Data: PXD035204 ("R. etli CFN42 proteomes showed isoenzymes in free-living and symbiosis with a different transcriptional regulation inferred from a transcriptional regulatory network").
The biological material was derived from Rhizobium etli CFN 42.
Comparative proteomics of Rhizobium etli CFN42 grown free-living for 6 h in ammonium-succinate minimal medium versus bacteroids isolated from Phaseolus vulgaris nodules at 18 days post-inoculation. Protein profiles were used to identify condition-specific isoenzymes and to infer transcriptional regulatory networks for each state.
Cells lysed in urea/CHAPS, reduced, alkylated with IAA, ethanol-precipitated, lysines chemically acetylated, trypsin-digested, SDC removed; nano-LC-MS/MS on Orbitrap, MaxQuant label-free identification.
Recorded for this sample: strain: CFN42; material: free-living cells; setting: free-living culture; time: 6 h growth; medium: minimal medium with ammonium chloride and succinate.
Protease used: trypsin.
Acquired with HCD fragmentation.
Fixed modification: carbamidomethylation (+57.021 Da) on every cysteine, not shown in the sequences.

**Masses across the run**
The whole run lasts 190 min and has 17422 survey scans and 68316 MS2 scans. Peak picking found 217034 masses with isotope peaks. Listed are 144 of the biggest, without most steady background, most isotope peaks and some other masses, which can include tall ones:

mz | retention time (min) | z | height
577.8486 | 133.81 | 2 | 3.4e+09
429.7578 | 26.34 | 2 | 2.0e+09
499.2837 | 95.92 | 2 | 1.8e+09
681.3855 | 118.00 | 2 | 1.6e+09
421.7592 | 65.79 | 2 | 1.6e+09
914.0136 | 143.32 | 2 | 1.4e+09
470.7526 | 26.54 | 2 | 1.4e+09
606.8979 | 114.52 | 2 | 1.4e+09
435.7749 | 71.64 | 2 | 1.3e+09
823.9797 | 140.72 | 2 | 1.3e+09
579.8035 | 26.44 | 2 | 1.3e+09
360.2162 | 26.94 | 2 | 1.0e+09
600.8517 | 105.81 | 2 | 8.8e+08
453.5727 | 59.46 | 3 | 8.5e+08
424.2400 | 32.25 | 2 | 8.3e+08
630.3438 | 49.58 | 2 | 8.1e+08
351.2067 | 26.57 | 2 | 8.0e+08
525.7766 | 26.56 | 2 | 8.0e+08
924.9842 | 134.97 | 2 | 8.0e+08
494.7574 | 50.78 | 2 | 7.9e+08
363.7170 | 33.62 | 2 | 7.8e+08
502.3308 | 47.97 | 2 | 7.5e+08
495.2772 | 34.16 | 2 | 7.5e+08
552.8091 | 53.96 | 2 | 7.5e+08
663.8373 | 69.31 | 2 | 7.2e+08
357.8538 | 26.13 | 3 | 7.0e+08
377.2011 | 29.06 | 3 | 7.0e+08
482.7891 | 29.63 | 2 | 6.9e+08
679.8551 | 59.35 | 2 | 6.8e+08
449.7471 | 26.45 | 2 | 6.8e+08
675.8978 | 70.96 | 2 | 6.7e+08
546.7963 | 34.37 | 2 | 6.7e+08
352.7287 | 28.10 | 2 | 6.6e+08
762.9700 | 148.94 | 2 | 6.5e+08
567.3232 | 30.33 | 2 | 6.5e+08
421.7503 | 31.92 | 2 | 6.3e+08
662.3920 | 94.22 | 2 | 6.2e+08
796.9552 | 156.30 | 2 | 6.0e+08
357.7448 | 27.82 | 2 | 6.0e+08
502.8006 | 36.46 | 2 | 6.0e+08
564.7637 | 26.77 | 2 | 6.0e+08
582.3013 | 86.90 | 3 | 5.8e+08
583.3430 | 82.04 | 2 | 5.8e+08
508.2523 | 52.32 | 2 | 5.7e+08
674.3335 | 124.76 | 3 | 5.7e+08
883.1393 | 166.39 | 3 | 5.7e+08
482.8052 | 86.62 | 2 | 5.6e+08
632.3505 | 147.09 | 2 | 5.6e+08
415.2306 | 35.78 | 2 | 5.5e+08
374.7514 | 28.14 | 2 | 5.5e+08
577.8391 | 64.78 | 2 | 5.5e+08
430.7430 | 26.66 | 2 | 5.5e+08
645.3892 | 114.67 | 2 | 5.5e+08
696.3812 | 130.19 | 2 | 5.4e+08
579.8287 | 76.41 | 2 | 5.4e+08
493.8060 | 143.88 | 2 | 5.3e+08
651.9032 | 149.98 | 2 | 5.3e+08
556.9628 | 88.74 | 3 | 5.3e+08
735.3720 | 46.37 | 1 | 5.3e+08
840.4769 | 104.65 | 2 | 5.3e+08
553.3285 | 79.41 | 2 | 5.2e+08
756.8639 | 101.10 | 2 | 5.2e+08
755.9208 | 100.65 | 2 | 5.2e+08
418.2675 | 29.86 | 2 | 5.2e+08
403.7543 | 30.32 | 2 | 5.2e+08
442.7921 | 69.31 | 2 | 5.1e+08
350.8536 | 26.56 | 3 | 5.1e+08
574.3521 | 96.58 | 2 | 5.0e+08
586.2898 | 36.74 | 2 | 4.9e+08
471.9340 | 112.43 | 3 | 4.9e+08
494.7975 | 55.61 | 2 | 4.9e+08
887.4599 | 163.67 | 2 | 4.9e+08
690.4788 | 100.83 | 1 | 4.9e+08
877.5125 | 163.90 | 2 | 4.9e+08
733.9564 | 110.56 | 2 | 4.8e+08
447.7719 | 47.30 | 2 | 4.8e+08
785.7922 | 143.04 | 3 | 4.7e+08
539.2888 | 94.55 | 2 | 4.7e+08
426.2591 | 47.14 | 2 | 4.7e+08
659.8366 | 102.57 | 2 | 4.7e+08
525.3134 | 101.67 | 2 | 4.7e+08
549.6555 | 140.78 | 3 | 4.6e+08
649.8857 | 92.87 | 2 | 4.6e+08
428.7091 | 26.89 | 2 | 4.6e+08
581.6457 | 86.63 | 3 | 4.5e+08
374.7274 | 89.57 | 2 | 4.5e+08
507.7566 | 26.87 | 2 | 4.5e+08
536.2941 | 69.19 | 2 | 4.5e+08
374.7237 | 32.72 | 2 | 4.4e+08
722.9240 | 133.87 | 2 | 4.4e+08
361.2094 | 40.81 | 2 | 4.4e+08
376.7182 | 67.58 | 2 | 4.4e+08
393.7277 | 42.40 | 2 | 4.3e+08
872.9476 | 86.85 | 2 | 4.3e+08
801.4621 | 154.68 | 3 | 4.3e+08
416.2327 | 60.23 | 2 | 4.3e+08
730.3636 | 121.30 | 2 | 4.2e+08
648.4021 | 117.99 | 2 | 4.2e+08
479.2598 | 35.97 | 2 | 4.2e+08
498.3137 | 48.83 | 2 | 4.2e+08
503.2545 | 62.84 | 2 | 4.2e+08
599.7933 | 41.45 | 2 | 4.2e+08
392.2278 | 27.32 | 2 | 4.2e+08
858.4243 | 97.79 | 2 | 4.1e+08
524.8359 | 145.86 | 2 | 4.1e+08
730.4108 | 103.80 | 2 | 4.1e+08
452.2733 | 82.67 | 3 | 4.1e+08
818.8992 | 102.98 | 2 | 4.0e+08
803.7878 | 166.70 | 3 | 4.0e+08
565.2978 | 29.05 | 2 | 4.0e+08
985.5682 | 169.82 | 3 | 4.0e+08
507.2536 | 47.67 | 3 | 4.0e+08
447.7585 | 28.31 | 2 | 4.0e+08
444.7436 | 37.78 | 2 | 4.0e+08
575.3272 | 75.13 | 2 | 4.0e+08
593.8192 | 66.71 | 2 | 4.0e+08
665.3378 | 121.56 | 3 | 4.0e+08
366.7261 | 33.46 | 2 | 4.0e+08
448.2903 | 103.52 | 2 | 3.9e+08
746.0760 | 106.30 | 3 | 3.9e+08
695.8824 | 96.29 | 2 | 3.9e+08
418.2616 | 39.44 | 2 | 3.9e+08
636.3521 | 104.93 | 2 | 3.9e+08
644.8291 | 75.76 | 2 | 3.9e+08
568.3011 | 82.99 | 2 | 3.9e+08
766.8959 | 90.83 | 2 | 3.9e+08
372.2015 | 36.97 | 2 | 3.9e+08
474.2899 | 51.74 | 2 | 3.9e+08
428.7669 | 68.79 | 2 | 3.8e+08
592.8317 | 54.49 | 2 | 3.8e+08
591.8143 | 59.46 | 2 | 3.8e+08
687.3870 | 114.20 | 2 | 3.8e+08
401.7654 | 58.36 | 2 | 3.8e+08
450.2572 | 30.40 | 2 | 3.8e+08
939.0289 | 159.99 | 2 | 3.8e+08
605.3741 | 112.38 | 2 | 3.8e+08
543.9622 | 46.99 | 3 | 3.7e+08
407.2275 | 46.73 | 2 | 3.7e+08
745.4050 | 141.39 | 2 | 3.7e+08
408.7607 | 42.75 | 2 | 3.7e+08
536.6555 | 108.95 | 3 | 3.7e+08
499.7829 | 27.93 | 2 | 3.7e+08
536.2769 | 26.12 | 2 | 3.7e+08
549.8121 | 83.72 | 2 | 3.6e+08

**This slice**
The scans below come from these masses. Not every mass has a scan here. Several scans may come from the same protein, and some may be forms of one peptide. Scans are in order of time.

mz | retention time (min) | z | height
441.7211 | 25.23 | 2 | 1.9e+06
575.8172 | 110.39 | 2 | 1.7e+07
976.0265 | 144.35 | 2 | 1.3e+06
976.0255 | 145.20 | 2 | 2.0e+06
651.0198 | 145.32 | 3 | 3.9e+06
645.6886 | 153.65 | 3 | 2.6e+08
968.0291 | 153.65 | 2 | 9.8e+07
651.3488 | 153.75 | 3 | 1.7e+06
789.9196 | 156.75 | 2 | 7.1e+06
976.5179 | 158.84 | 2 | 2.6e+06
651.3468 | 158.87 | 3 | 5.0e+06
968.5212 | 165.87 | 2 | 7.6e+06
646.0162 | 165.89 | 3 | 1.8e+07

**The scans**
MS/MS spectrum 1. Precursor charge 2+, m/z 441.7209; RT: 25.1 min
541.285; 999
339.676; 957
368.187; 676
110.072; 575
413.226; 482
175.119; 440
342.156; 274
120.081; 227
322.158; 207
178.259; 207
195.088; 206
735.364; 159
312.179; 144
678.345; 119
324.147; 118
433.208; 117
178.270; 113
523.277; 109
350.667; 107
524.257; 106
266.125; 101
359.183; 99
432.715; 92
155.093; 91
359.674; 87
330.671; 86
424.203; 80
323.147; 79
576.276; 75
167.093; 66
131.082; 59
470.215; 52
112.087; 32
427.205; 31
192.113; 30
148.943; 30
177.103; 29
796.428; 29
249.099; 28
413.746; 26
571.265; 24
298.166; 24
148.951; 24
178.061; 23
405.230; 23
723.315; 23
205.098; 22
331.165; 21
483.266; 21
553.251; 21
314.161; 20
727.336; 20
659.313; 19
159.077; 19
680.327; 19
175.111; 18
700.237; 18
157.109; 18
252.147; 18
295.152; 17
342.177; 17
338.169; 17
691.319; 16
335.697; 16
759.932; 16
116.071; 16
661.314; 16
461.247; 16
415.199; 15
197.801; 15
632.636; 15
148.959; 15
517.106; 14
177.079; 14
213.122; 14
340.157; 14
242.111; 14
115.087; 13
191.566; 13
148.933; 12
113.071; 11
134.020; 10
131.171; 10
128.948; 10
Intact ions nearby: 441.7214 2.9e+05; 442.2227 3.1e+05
Interpretation: FGHQTHR (firm)
Assignments: 175.119 is y1, 312.179 is y2, 413.226 is y3, 541.285 is y4, 678.345 is y5, 339.676 is y5^2+, 735.364 is y6, 368.187 is y6^2+, 205.098 is b2, 342.156 is b3, 470.215 is b4, 571.265 is b5, 157.109 is y1-H2O, 295.152 is y2-NH3, 523.277 is y4-H2O, 524.257 is y4-NH3, 661.314 is y5-NH3, 330.671 is y5-H2O^2+, 331.165 is y5-NH3^2+, 359.183 is y6-H2O^2+, 359.674 is y6-NH3^2+, 324.147 is b3-H2O, 553.251 is b5-H2O, 177.103 is a2, 314.161 is a3, 432.715 is precursor-H2O^2+, 433.208 is precursor-NH3^2+, 167.093 is int GH-CO, 195.088 is int GH, 266.125 is int HQ, 323.147 is int GHQ, 110.072 is H immonium, 112.087 is R-NH3 immonium, 120.081 is F immonium

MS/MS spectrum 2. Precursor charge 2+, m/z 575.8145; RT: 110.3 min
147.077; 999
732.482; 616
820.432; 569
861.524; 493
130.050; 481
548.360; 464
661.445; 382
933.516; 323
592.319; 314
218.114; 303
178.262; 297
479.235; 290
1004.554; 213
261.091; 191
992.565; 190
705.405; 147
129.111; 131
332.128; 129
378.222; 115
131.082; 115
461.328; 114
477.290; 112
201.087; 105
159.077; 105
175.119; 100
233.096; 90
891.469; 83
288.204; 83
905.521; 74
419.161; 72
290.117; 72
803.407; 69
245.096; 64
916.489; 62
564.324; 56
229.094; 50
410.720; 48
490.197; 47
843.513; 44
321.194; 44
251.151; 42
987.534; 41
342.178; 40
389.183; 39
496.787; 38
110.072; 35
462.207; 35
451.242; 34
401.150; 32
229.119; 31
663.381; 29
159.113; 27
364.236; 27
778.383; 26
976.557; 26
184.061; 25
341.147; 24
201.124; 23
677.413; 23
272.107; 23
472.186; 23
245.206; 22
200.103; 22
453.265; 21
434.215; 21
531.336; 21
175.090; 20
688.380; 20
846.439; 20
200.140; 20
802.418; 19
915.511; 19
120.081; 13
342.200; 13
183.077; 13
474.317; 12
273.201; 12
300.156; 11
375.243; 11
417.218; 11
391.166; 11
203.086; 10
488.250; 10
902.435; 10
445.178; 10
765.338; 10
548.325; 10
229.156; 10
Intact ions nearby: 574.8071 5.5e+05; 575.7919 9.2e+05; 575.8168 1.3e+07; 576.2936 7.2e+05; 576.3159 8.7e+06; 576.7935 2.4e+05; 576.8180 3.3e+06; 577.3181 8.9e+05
Interpretation: NNIHIIDLAQ (firm)
Assignments: 147.077 is y1, 218.114 is y2, 229.094 is b2, 342.178 is b3, 479.235 is b4, 592.319 is b5, 705.405 is b6, 820.432 is b7, 410.720 is b7^2+, 933.516 is b8, 1004.554 is b9, 130.050 is y1-NH3, 200.103 is y2-H2O, 201.087 is y2-NH3, 462.207 is b4-NH3, 688.380 is b6-NH3, 802.418 is b7-H2O, 803.407 is b7-NH3, 915.511 is b8-H2O, 916.489 is b8-NH3, 987.534 is b9-NH3, 451.242 is a4, 564.324 is a5, 677.413 is a6, 905.521 is a8, 976.557 is a9, 201.124 is int ID-CO, 229.119 is int ID, 251.151 is int IH, 300.156 is int DLA, 342.200 is int IID, 364.236 is int IHI, 110.072 is H immonium

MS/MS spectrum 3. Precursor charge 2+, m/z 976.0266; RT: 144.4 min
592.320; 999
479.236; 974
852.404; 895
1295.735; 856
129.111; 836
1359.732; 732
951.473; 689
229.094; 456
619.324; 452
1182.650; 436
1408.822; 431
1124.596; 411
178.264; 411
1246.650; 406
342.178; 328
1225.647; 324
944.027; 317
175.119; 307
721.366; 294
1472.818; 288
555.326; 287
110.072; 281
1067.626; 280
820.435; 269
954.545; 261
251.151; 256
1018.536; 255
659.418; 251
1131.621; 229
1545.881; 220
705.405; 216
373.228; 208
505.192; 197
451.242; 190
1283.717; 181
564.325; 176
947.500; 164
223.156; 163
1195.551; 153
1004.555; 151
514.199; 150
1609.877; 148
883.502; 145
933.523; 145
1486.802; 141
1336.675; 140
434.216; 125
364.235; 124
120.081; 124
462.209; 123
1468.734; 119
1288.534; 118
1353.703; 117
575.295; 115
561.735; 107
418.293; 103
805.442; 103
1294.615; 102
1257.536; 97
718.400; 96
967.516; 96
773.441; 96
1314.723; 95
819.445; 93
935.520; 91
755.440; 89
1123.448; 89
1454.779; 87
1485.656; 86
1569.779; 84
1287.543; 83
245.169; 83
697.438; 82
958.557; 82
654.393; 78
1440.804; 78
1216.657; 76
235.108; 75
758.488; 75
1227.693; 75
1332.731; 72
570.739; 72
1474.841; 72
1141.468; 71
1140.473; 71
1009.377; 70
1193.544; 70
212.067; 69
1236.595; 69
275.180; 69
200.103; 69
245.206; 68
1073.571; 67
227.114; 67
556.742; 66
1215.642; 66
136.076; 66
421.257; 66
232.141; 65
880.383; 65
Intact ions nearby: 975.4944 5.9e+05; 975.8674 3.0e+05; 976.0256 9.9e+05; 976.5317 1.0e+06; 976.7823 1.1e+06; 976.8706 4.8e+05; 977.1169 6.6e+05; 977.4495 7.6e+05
Compared with scan 2, the neutral mass is about 800.42 Da heavier. Shared peaks include scan 2's b2, b3, b4, b5, b6, b7, b8 and b9. Moved by the same mass: scan 2's y1 to 947.500 (y8 here), y2 to 1018.536 (y9 here).
Interpretation: NNIHIIDLAQTVPM(+15.99)LSR (firm)
Assignments: 175.119 is y1, 619.324 is y5, 718.400 is y6, 819.445 is y7, 947.500 is y8, 1018.536 is y9, 1131.621 is y10, 1246.650 is y11, 1359.732 is y12, 1472.818 is y13, 1609.877 is y14, 805.442 is y14^2+, 229.094 is b2, 342.178 is b3, 479.236 is b4, 592.320 is b5, 705.405 is b6, 820.435 is b7, 933.523 is b8, 1004.555 is b9, 1332.731 is b12, 555.326 is y5-CH4SO, 654.393 is y6-CH4SO, 755.440 is y7-CH4SO, 883.502 is y8-CH4SO, 954.545 is y9-CH4SO, 1067.626 is y10-CH4SO, 1182.650 is y11-CH4SO, 1295.735 is y12-CH4SO, 1408.822 is y13-CH4SO, 1545.881 is y14-CH4SO, 773.441 is y14-CH4SO^2+, 212.067 is b2-NH3, 462.209 is b4-NH3, 575.295 is b5-NH3, 1215.642 is b11-H2O, 1314.723 is b12-H2O, 451.242 is a4, 564.325 is a5, 944.027 is precursor-CH4SO^2+, 967.516 is precursor-NH3^2+, 364.235 is int IHI, 110.072 is H immonium

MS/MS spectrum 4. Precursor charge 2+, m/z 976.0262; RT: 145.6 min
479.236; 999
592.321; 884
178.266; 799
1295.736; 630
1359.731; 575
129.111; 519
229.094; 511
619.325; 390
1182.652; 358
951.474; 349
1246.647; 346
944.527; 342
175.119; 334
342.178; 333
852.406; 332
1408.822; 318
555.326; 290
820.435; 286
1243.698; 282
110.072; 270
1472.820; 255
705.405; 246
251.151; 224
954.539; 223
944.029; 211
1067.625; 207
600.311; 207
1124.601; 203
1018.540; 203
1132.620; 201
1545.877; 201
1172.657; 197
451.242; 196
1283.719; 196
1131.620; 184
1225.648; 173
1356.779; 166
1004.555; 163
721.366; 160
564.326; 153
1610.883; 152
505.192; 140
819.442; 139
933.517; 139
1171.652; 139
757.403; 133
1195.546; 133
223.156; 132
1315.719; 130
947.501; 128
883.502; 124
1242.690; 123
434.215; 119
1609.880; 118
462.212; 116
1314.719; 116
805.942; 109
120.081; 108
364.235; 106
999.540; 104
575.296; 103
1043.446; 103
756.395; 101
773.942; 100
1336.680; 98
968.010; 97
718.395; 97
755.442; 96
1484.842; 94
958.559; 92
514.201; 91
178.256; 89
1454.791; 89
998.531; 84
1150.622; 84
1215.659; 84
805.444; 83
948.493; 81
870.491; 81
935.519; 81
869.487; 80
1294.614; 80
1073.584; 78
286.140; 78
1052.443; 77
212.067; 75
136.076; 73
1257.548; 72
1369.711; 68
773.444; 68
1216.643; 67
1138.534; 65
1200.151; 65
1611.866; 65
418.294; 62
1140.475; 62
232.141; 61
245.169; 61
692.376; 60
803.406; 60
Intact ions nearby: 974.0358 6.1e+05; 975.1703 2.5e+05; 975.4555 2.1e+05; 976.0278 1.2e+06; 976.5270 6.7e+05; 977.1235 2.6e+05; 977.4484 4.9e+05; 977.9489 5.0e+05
The same precursor as scan 3. The peaks in common include scan 3's y8, y9, y10, y11, y12, y13, y14 and y14^2+.
Interpretation: NNIHIIDLAQTVPM(+15.99)LSR (firm)
Assignments: 175.119 is y1, 619.325 is y5, 718.395 is y6, 819.442 is y7, 947.501 is y8, 1018.540 is y9, 1131.620 is y10, 1246.647 is y11, 1359.731 is y12, 1472.820 is y13, 1609.880 is y14, 805.444 is y14^2+, 229.094 is b2, 342.178 is b3, 479.236 is b4, 592.321 is b5, 705.405 is b6, 820.435 is b7, 933.517 is b8, 1004.555 is b9, 1132.620 is b10, 555.326 is y5-CH4SO, 755.442 is y7-CH4SO, 883.502 is y8-CH4SO, 954.539 is y9-CH4SO, 1067.625 is y10-CH4SO, 1182.652 is y11-CH4SO, 1295.736 is y12-CH4SO, 1408.822 is y13-CH4SO, 1545.877 is y14-CH4SO, 773.444 is y14-CH4SO^2+, 212.067 is b2-NH3, 462.212 is b4-NH3, 575.296 is b5-NH3, 803.406 is b7-NH3, 1215.659 is b11-H2O, 1216.643 is b11-NH3, 1314.719 is b12-H2O, 1315.719 is b12-NH3, 451.242 is a4, 564.326 is a5, 944.029 is precursor-CH4SO^2+, 223.156 is int IH-CO, 251.151 is int IH, 364.235 is int IHI, 110.072 is H immonium, 773.942 is y14-CH4SO^2+ M+1, 805.942 is y14^2+ M+1, 944.527 is precursor-CH4SO^2+ M+1, 1610.883 is y14 M+1

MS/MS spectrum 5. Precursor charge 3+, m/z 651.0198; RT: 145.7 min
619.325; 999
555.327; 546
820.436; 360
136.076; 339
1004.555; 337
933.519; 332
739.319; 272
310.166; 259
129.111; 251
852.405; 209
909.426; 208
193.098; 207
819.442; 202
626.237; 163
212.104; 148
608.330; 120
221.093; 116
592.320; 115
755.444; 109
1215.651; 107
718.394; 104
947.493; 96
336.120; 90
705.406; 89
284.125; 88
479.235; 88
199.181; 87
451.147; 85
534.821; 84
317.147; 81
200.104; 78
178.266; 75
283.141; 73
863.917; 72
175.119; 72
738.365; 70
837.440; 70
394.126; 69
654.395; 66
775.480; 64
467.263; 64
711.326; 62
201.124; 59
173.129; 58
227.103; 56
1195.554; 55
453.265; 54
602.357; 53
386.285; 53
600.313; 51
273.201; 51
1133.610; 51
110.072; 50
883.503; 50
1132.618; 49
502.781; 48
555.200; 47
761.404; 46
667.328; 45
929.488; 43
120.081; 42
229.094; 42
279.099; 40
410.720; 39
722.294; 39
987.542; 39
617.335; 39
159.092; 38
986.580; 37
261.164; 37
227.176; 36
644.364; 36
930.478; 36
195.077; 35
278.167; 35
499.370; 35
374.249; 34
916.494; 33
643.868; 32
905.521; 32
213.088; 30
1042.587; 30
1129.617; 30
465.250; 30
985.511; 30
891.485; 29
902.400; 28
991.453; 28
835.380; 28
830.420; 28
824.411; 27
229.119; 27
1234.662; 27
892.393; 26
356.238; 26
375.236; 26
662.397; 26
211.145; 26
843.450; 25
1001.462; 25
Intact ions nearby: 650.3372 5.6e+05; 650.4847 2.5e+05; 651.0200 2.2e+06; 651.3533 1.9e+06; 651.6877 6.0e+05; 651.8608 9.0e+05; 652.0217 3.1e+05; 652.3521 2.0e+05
Same neutral mass as scan 4, at another charge and at about the same time. Shared peaks include scan 4's b8, b9, b10, y1, y5, y6, y7 and y8.
Interpretation: NNIHIIDLAQTVPM(+15.99)LSR (firm)
Assignments: 175.119 is y1, 375.236 is y3, 619.325 is y5, 310.166 is y5^2+, 718.394 is y6, 819.442 is y7, 947.493 is y8, 229.094 is b2, 479.235 is b4, 592.320 is b5, 705.406 is b6, 820.436 is b7, 410.720 is b7^2+, 933.519 is b8, 467.263 is b8^2+, 1004.555 is b9, 502.781 is b9^2+, 1132.618 is b10, 617.335 is b11^2+, 555.327 is y5-CH4SO, 278.167 is y5-CH4SO^2+, 654.395 is y6-CH4SO, 755.444 is y7-CH4SO, 883.503 is y8-CH4SO, 929.488 is y8-H2O, 930.478 is y8-NH3, 465.250 is y8-H2O^2+, 916.494 is b8-NH3, 1215.651 is b11-H2O, 608.330 is b11-H2O^2+, 905.521 is a8, 173.129 is int TV-CO, 199.181 is int II-CO, 200.104 is int AQ, 201.124 is int TV, 227.176 is int II, 229.119 is int ID, 110.072 is H immonium

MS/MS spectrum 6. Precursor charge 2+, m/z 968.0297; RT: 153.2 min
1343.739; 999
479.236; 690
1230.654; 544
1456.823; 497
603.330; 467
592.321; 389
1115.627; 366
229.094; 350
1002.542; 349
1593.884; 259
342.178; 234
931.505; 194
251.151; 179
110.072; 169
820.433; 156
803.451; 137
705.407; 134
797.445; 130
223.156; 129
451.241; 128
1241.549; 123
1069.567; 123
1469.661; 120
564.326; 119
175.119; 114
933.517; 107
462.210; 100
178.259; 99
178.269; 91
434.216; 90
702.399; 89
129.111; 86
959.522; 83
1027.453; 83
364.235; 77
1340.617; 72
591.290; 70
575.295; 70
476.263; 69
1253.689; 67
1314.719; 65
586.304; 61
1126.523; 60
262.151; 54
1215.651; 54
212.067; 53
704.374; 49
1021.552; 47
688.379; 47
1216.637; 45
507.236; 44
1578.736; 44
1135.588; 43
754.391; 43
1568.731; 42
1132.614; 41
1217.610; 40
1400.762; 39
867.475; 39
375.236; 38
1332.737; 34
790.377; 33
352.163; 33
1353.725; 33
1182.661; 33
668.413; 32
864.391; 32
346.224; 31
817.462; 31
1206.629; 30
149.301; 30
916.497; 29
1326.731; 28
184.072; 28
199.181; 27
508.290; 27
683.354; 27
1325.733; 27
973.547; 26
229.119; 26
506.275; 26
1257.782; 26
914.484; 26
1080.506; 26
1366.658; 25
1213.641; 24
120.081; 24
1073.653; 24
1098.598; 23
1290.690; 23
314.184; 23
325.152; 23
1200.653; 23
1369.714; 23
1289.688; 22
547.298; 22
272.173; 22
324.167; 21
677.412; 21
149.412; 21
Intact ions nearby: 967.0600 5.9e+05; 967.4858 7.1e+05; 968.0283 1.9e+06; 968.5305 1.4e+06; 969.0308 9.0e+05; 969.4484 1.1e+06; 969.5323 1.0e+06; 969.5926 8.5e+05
Compared with scan 5, this peptide measures about 15.99 Da lighter. The peaks in common include scan 5's b4, b5, b6, b7, b8, b10, y1 and y3. Moved by the same mass: that scan's y5 to 603.330, y6 to 702.399, y7 to 803.451, y8 to 931.505.
Interpretation: NNIHIIDLAQTVPMLSR (firm)
Assignments: 175.119 is y1, 262.151 is y2, 375.236 is y3, 506.275 is y4, 603.330 is y5, 702.399 is y6, 803.451 is y7, 931.505 is y8, 1002.542 is y9, 1115.627 is y10, 1230.654 is y11, 1343.739 is y12, 1456.823 is y13, 1593.884 is y14, 797.445 is y14^2+, 229.094 is b2, 342.178 is b3, 479.236 is b4, 592.321 is b5, 705.407 is b6, 820.433 is b7, 933.517 is b8, 1132.614 is b10, 1332.737 is b12, 586.304 is y5-NH3, 914.484 is y8-NH3, 1098.598 is y10-NH3, 1325.733 is y12-H2O, 212.067 is b2-NH3, 324.167 is b3-H2O, 325.152 is b3-NH3, 462.210 is b4-NH3, 575.295 is b5-NH3, 688.379 is b6-NH3, 916.497 is b8-NH3, 1215.651 is b11-H2O, 1216.637 is b11-NH3, 1314.719 is b12-H2O, 314.184 is a3, 451.241 is a4, 564.326 is a5, 677.412 is a6, 959.522 is precursor-NH3^2+, 223.156 is int IH-CO, 229.119 is int ID, 251.151 is int IH, 364.235 is int IHI, 110.072 is H immonium, 1326.731 is y12-H2O M+1

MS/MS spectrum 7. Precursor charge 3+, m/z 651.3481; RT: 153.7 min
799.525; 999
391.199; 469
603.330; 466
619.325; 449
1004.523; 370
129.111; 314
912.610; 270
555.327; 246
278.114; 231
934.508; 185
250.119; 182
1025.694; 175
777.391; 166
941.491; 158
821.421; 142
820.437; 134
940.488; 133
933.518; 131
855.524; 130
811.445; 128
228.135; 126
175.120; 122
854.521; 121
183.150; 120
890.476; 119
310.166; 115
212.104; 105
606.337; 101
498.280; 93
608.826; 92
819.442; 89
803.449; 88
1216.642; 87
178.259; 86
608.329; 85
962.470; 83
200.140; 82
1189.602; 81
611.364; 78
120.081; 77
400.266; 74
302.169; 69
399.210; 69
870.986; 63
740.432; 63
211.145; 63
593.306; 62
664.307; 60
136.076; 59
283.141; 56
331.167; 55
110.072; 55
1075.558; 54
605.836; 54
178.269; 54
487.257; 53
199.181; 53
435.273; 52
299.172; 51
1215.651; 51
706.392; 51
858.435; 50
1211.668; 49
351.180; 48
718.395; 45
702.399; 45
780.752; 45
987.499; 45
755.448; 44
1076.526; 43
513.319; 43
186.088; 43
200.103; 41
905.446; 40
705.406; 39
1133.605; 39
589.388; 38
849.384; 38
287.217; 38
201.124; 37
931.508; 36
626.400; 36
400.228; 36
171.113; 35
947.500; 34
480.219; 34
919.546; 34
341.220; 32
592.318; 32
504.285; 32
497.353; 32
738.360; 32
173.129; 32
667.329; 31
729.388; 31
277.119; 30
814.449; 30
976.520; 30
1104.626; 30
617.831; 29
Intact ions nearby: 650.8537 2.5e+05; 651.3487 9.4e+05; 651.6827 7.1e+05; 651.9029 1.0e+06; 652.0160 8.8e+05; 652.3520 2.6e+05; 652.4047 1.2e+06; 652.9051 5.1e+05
Compared with scan 3, this peptide measures about 0.98 Da heavier. The peaks in common include that scan's y1, y5, y6, y7 and y8. Shifted by that mass: that scan's b4 to 480.219, b5 to 593.306, b6 to 706.392, b7 to 821.421, b8 to 934.508.
Interpretation: N(+0.98)NIHIIDLAQTVPM(+15.99)LSR (tentative) / NN(+0.98)IHIIDLAQTVPM(+15.99)LSR (speculative)
Assignments (top candidate): 175.120 is y1, 619.325 is y5, 310.166 is y5^2+, 718.395 is y6, 819.442 is y7, 947.500 is y8, 480.219 is b4, 593.306 is b5, 706.392 is b6, 821.421 is b7, 934.508 is b8, 1133.605 is b10, 617.831 is b11^2+, 555.327 is y5-CH4SO, 755.448 is y7-CH4SO, 1216.642 is b11-H2O, 608.826 is b11-H2O^2+, 976.520 is precursor^2+, 110.072 is H immonium

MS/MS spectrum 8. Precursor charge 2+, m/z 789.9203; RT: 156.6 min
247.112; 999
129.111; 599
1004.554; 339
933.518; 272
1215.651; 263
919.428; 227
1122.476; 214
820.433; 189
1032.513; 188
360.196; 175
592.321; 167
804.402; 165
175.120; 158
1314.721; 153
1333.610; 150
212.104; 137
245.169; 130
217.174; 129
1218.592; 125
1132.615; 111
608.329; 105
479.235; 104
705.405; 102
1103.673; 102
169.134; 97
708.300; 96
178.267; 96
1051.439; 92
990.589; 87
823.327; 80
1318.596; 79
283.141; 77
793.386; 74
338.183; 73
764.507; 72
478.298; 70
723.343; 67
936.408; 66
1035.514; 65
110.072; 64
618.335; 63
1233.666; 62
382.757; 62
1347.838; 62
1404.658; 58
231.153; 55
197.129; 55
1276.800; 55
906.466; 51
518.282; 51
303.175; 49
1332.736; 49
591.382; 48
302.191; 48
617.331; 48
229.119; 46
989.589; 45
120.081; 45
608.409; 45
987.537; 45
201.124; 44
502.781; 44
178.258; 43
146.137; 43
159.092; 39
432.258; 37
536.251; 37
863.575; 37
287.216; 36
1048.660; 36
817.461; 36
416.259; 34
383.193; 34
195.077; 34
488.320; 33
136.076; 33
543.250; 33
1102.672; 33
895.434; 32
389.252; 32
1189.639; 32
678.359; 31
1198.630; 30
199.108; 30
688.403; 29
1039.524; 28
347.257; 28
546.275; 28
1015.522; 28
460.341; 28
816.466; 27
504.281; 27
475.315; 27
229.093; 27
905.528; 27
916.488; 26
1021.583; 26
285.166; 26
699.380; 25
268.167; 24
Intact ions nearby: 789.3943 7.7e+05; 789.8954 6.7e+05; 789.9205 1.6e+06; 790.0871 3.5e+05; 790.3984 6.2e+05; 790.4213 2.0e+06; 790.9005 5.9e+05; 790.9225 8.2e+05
Against scan 6, the neutral mass is about 356.22 Da lighter. The peaks in common include that scan's b2, b4, b5, b6, b7, b8, b10 and b12. Shifted by that mass: that scan's y5 to 247.112 (y2 here).
Interpretation: NNIHIIDLAQTVPM (firm)
Assignments: 247.112 is y2, 229.093 is b2, 479.235 is b4, 592.321 is b5, 705.405 is b6, 820.433 is b7, 933.518 is b8, 1004.554 is b9, 502.781 is b9^2+, 1132.615 is b10, 1233.666 is b11, 617.331 is b11^2+, 1332.736 is b12, 916.488 is b8-NH3, 1215.651 is b11-H2O, 608.329 is b11-H2O^2+, 1314.721 is b12-H2O, 905.528 is a8, 110.072 is H immonium

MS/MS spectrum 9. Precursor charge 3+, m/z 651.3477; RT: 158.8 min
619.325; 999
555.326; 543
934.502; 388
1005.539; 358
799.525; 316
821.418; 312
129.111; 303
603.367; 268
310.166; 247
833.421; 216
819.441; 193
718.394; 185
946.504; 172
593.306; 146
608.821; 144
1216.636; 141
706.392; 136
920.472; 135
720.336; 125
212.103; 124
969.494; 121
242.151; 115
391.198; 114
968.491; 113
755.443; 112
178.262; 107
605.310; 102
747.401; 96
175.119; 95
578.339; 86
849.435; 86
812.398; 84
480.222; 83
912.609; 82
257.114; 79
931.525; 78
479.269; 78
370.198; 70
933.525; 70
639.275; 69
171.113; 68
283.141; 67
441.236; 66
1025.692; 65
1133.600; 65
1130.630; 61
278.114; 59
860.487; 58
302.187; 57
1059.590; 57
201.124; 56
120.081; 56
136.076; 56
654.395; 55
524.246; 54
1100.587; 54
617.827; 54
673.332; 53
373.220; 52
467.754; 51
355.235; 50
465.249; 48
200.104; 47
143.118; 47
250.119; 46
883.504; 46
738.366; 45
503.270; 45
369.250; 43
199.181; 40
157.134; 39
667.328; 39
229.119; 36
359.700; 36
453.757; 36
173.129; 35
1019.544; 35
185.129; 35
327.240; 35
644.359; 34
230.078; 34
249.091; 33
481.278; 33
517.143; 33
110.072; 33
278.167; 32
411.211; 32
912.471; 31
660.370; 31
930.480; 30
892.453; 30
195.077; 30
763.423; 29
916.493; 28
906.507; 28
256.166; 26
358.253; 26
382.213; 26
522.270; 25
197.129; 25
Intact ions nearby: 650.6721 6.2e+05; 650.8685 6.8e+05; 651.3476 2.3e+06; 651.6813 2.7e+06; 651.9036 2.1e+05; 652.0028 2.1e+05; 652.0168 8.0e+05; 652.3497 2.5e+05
Against scan 3, this peptide measures about 0.98 Da heavier. Recurring here: scan 3's y1, y5, y6 and y7. Shifted by that mass: that scan's b2 to 230.078, b4 to 480.222, b5 to 593.306, b6 to 706.392, b7 to 821.418.
Interpretation: N(+0.98)NIHIIDLAQTVPM(+15.99)LSR (good) / NN(+0.98)IHIIDLAQTVPM(+15.99)LSR (speculative)
Assignments (top candidate): 175.119 is y1, 522.270 is y4, 619.325 is y5, 310.166 is y5^2+, 718.394 is y6, 359.700 is y6^2+, 819.441 is y7, 230.078 is b2, 480.222 is b4, 593.306 is b5, 706.392 is b6, 821.418 is b7, 411.211 is b7^2+, 934.502 is b8, 467.754 is b8^2+, 1005.539 is b9, 503.270 is b9^2+, 1133.600 is b10, 617.827 is b11^2+, 555.326 is y5-CH4SO, 278.167 is y5-CH4SO^2+, 654.395 is y6-CH4SO, 755.443 is y7-CH4SO, 883.504 is y8-CH4SO, 930.480 is y8-NH3, 465.249 is y8-H2O^2+, 916.493 is b8-H2O, 1216.636 is b11-H2O, 608.821 is b11-H2O^2+, 906.507 is a8, 110.072 is H immonium

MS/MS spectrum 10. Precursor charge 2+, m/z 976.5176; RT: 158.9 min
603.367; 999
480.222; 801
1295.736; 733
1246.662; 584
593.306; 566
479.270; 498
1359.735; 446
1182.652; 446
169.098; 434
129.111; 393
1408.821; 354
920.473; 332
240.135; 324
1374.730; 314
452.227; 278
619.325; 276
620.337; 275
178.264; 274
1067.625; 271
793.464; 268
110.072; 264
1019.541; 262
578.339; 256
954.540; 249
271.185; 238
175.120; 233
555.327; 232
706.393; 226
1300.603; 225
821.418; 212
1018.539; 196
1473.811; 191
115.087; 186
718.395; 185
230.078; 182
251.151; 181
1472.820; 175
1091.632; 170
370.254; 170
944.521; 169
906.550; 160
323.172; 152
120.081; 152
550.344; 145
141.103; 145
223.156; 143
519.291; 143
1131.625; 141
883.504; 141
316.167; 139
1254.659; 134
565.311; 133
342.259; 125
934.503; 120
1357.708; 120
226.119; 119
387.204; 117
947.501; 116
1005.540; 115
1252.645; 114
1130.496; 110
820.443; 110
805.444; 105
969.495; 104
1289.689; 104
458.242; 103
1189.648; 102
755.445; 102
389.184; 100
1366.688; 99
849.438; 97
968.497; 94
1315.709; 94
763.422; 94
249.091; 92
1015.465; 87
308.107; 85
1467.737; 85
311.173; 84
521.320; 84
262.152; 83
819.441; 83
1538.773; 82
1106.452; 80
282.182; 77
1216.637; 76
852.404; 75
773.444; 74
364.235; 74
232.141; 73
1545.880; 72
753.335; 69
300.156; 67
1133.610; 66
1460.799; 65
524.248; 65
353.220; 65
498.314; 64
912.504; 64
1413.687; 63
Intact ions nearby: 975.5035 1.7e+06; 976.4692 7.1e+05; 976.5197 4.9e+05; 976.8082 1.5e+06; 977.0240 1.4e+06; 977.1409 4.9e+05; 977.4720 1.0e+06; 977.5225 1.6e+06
The same neutral mass as scan 9, in a different charge state and at about the same time. The peaks in common include that scan's b6, b7, b8, b9, y1, y5, y6 and y7.
Interpretation: N(+0.98)NIHIIDLAQTVPM(+15.99)LSR (tentative) / NN(+0.98)IHIIDLAQTVPM(+15.99)LSR (tentative)
Assignments (top candidate): 175.120 is y1, 262.152 is y2, 619.325 is y5, 718.395 is y6, 819.441 is y7, 947.501 is y8, 1018.539 is y9, 1131.625 is y10, 1359.735 is y12, 1472.820 is y13, 805.444 is y14^2+, 230.078 is b2, 480.222 is b4, 593.306 is b5, 706.393 is b6, 821.418 is b7, 934.503 is b8, 1005.540 is b9, 555.327 is y5-CH4SO, 755.445 is y7-CH4SO, 883.504 is y8-CH4SO, 954.540 is y9-CH4SO, 1067.625 is y10-CH4SO, 1182.652 is y11-CH4SO, 1295.736 is y12-CH4SO, 1408.821 is y13-CH4SO, 1545.880 is y14-CH4SO, 773.444 is y14-CH4SO^2+, 1216.637 is b11-H2O, 1315.709 is b12-H2O, 452.227 is a4, 565.311 is a5, 944.521 is precursor-CH4SO^2+, 300.156 is int DLA, 364.235 is int IHI, 110.072 is H immonium, 1473.811 is y13 M+1

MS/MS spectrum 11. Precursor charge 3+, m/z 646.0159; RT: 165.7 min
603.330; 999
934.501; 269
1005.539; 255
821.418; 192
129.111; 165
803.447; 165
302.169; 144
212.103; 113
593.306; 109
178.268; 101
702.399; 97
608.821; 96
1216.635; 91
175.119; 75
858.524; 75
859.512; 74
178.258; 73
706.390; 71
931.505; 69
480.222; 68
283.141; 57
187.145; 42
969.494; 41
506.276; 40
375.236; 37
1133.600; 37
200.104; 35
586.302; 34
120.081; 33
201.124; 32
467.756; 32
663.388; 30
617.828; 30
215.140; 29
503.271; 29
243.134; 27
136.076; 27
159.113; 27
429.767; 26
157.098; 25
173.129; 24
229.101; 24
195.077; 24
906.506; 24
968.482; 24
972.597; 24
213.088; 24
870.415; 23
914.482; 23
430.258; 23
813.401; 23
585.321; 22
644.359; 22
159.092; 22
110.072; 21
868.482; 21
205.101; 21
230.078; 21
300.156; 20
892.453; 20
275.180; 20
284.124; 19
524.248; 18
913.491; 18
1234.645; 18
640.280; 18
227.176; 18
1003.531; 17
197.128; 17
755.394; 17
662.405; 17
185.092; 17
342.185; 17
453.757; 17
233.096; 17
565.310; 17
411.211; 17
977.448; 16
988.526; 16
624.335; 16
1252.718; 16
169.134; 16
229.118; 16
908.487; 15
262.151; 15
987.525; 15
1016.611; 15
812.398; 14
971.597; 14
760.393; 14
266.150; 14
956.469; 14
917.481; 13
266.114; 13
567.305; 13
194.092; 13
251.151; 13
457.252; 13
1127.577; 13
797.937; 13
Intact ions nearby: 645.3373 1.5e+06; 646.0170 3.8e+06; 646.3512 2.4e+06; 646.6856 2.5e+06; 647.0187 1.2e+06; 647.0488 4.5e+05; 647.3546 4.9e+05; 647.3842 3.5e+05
Against scan 6, this peptide measures about 0.98 Da heavier. The peaks in common include scan 6's y1, y2, y3, y4, y5, y6, y7 and y8. Shifted by that mass: scan 6's b2 to 230.078, b4 to 480.222, b5 to 593.306, b6 to 706.390, b7 to 821.418.
Interpretation: N(+0.98)NIHIIDLAQTVPMLSR (fair) / NN(+0.98)IHIIDLAQTVPMLSR (speculative)
Assignments (top candidate): 175.119 is y1, 262.151 is y2, 375.236 is y3, 506.276 is y4, 603.330 is y5, 302.169 is y5^2+, 702.399 is y6, 803.447 is y7, 931.505 is y8, 230.078 is b2, 480.222 is b4, 593.306 is b5, 706.390 is b6, 821.418 is b7, 411.211 is b7^2+, 934.501 is b8, 467.756 is b8^2+, 1005.539 is b9, 503.271 is b9^2+, 1133.600 is b10, 567.305 is b10^2+, 1234.645 is b11, 617.828 is b11^2+, 585.321 is y5-H2O, 586.302 is y5-NH3, 913.491 is y8-H2O, 914.482 is y8-NH3, 457.252 is y8-H2O^2+, 917.481 is b8-NH3, 987.525 is b9-H2O, 1216.635 is b11-H2O, 608.821 is b11-H2O^2+, 565.310 is a5, 906.506 is a8, 169.134 is int VP-CO, 173.129 is int TV-CO, 197.128 is int VP, 200.104 is int AQ, 201.124 is int TV, 227.176 is int II, 229.101 is int PM, 229.118 is int ID, 251.151 is int IH, 300.156 is int DLA, 342.185 is int PML, 110.072 is H immonium, 988.526 is b9-H2O M+1

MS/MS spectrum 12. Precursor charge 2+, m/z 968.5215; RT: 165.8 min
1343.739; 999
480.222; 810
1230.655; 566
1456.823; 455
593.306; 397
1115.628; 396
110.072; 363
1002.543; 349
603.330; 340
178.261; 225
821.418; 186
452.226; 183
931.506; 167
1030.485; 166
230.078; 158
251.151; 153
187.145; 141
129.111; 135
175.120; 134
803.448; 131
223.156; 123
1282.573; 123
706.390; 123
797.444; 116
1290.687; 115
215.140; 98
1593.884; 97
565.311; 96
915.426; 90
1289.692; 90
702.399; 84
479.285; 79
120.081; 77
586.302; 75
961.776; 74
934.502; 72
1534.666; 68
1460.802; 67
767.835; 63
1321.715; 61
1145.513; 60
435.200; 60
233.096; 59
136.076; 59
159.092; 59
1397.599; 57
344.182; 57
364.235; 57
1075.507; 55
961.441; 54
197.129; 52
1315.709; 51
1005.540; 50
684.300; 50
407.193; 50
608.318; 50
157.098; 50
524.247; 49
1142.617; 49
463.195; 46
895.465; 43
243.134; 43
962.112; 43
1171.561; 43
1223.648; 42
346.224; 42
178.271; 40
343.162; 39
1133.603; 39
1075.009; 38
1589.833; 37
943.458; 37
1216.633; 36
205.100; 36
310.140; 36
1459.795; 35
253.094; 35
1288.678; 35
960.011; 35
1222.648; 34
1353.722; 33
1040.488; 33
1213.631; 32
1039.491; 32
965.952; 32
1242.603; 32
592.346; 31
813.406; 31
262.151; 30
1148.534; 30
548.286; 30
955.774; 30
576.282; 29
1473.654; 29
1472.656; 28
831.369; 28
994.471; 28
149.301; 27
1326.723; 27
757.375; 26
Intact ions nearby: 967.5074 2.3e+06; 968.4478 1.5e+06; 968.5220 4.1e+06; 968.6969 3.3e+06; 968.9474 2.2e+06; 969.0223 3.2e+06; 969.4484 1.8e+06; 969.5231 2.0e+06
Relative to scan 6, the neutral mass is about 0.98 Da heavier. The peaks in common include that scan's y8, y9, y10, y11, y12, y13, y14 and y14^2+. Moved by the same mass: that scan's b2 to 230.078, b3 to 343.162, b4 to 480.222, b5 to 593.306, b6 to 706.390.
Interpretation: NN(+0.98)IHIIDLAQTVPMLSR (fair) / N(+0.98)NIHIIDLAQTVPMLSR (speculative)
Assignments (top candidate): 175.120 is y1, 262.151 is y2, 603.330 is y5, 702.399 is y6, 803.448 is y7, 931.506 is y8, 1002.543 is y9, 1115.628 is y10, 1230.655 is y11, 1343.739 is y12, 1456.823 is y13, 1593.884 is y14, 797.444 is y14^2+, 230.078 is b2, 343.162 is b3, 480.222 is b4, 593.306 is b5, 706.390 is b6, 821.418 is b7, 934.502 is b8, 1005.540 is b9, 1133.603 is b10, 586.302 is y5-NH3, 1213.631 is y11-NH3, 1326.723 is y12-NH3, 463.195 is b4-NH3, 576.282 is b5-NH3, 1216.633 is b11-H2O, 1315.709 is b12-H2O, 452.226 is a4, 565.311 is a5, 960.011 is precursor-NH3^2+, 197.129 is int VP, 223.156 is int IH-CO, 251.151 is int IH, 364.235 is int IHI, 110.072 is H immonium

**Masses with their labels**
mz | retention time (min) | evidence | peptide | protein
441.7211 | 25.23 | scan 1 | FGHQTHR | rpsB
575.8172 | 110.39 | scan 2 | NNIHIIDLAQ | rpsB
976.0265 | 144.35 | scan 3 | NNIHIIDLAQTVPM(+15.99)LSR | rpsB
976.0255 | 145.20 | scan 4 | NNIHIIDLAQTVPM(+15.99)LSR | rpsB
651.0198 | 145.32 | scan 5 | NNIHIIDLAQTVPM(+15.99)LSR | rpsB
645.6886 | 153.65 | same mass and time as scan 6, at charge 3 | NNIHIIDLAQTVPMLSR | rpsB
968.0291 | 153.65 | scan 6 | NNIHIIDLAQTVPMLSR | rpsB
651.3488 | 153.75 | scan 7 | N(+0.98)NIHIIDLAQTVPM(+15.99)LSR (uncertain) | rpsB, if the peptide is right
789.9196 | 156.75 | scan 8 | NNIHIIDLAQTVPM | rpsB
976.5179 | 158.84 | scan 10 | N(+0.98)NIHIIDLAQTVPM(+15.99)LSR (site uncertain) | rpsB
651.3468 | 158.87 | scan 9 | N(+0.98)NIHIIDLAQTVPM(+15.99)LSR (site uncertain) | rpsB
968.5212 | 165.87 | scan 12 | NN(+0.98)IHIIDLAQTVPMLSR (site uncertain) | rpsB
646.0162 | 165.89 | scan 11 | N(+0.98)NIHIIDLAQTVPMLSR (site uncertain) | rpsB

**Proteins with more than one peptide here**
- Scans 1, 2, 3, 4, 5, 6, 8, 9, 10, 11 and 12: 4 peptides of Small ribosomal subunit protein uS2 (rpsB, Q2K8Y7). These scans cover residues 18-24 and 38-54 of its 255 residues. Scan 7 may belong here too.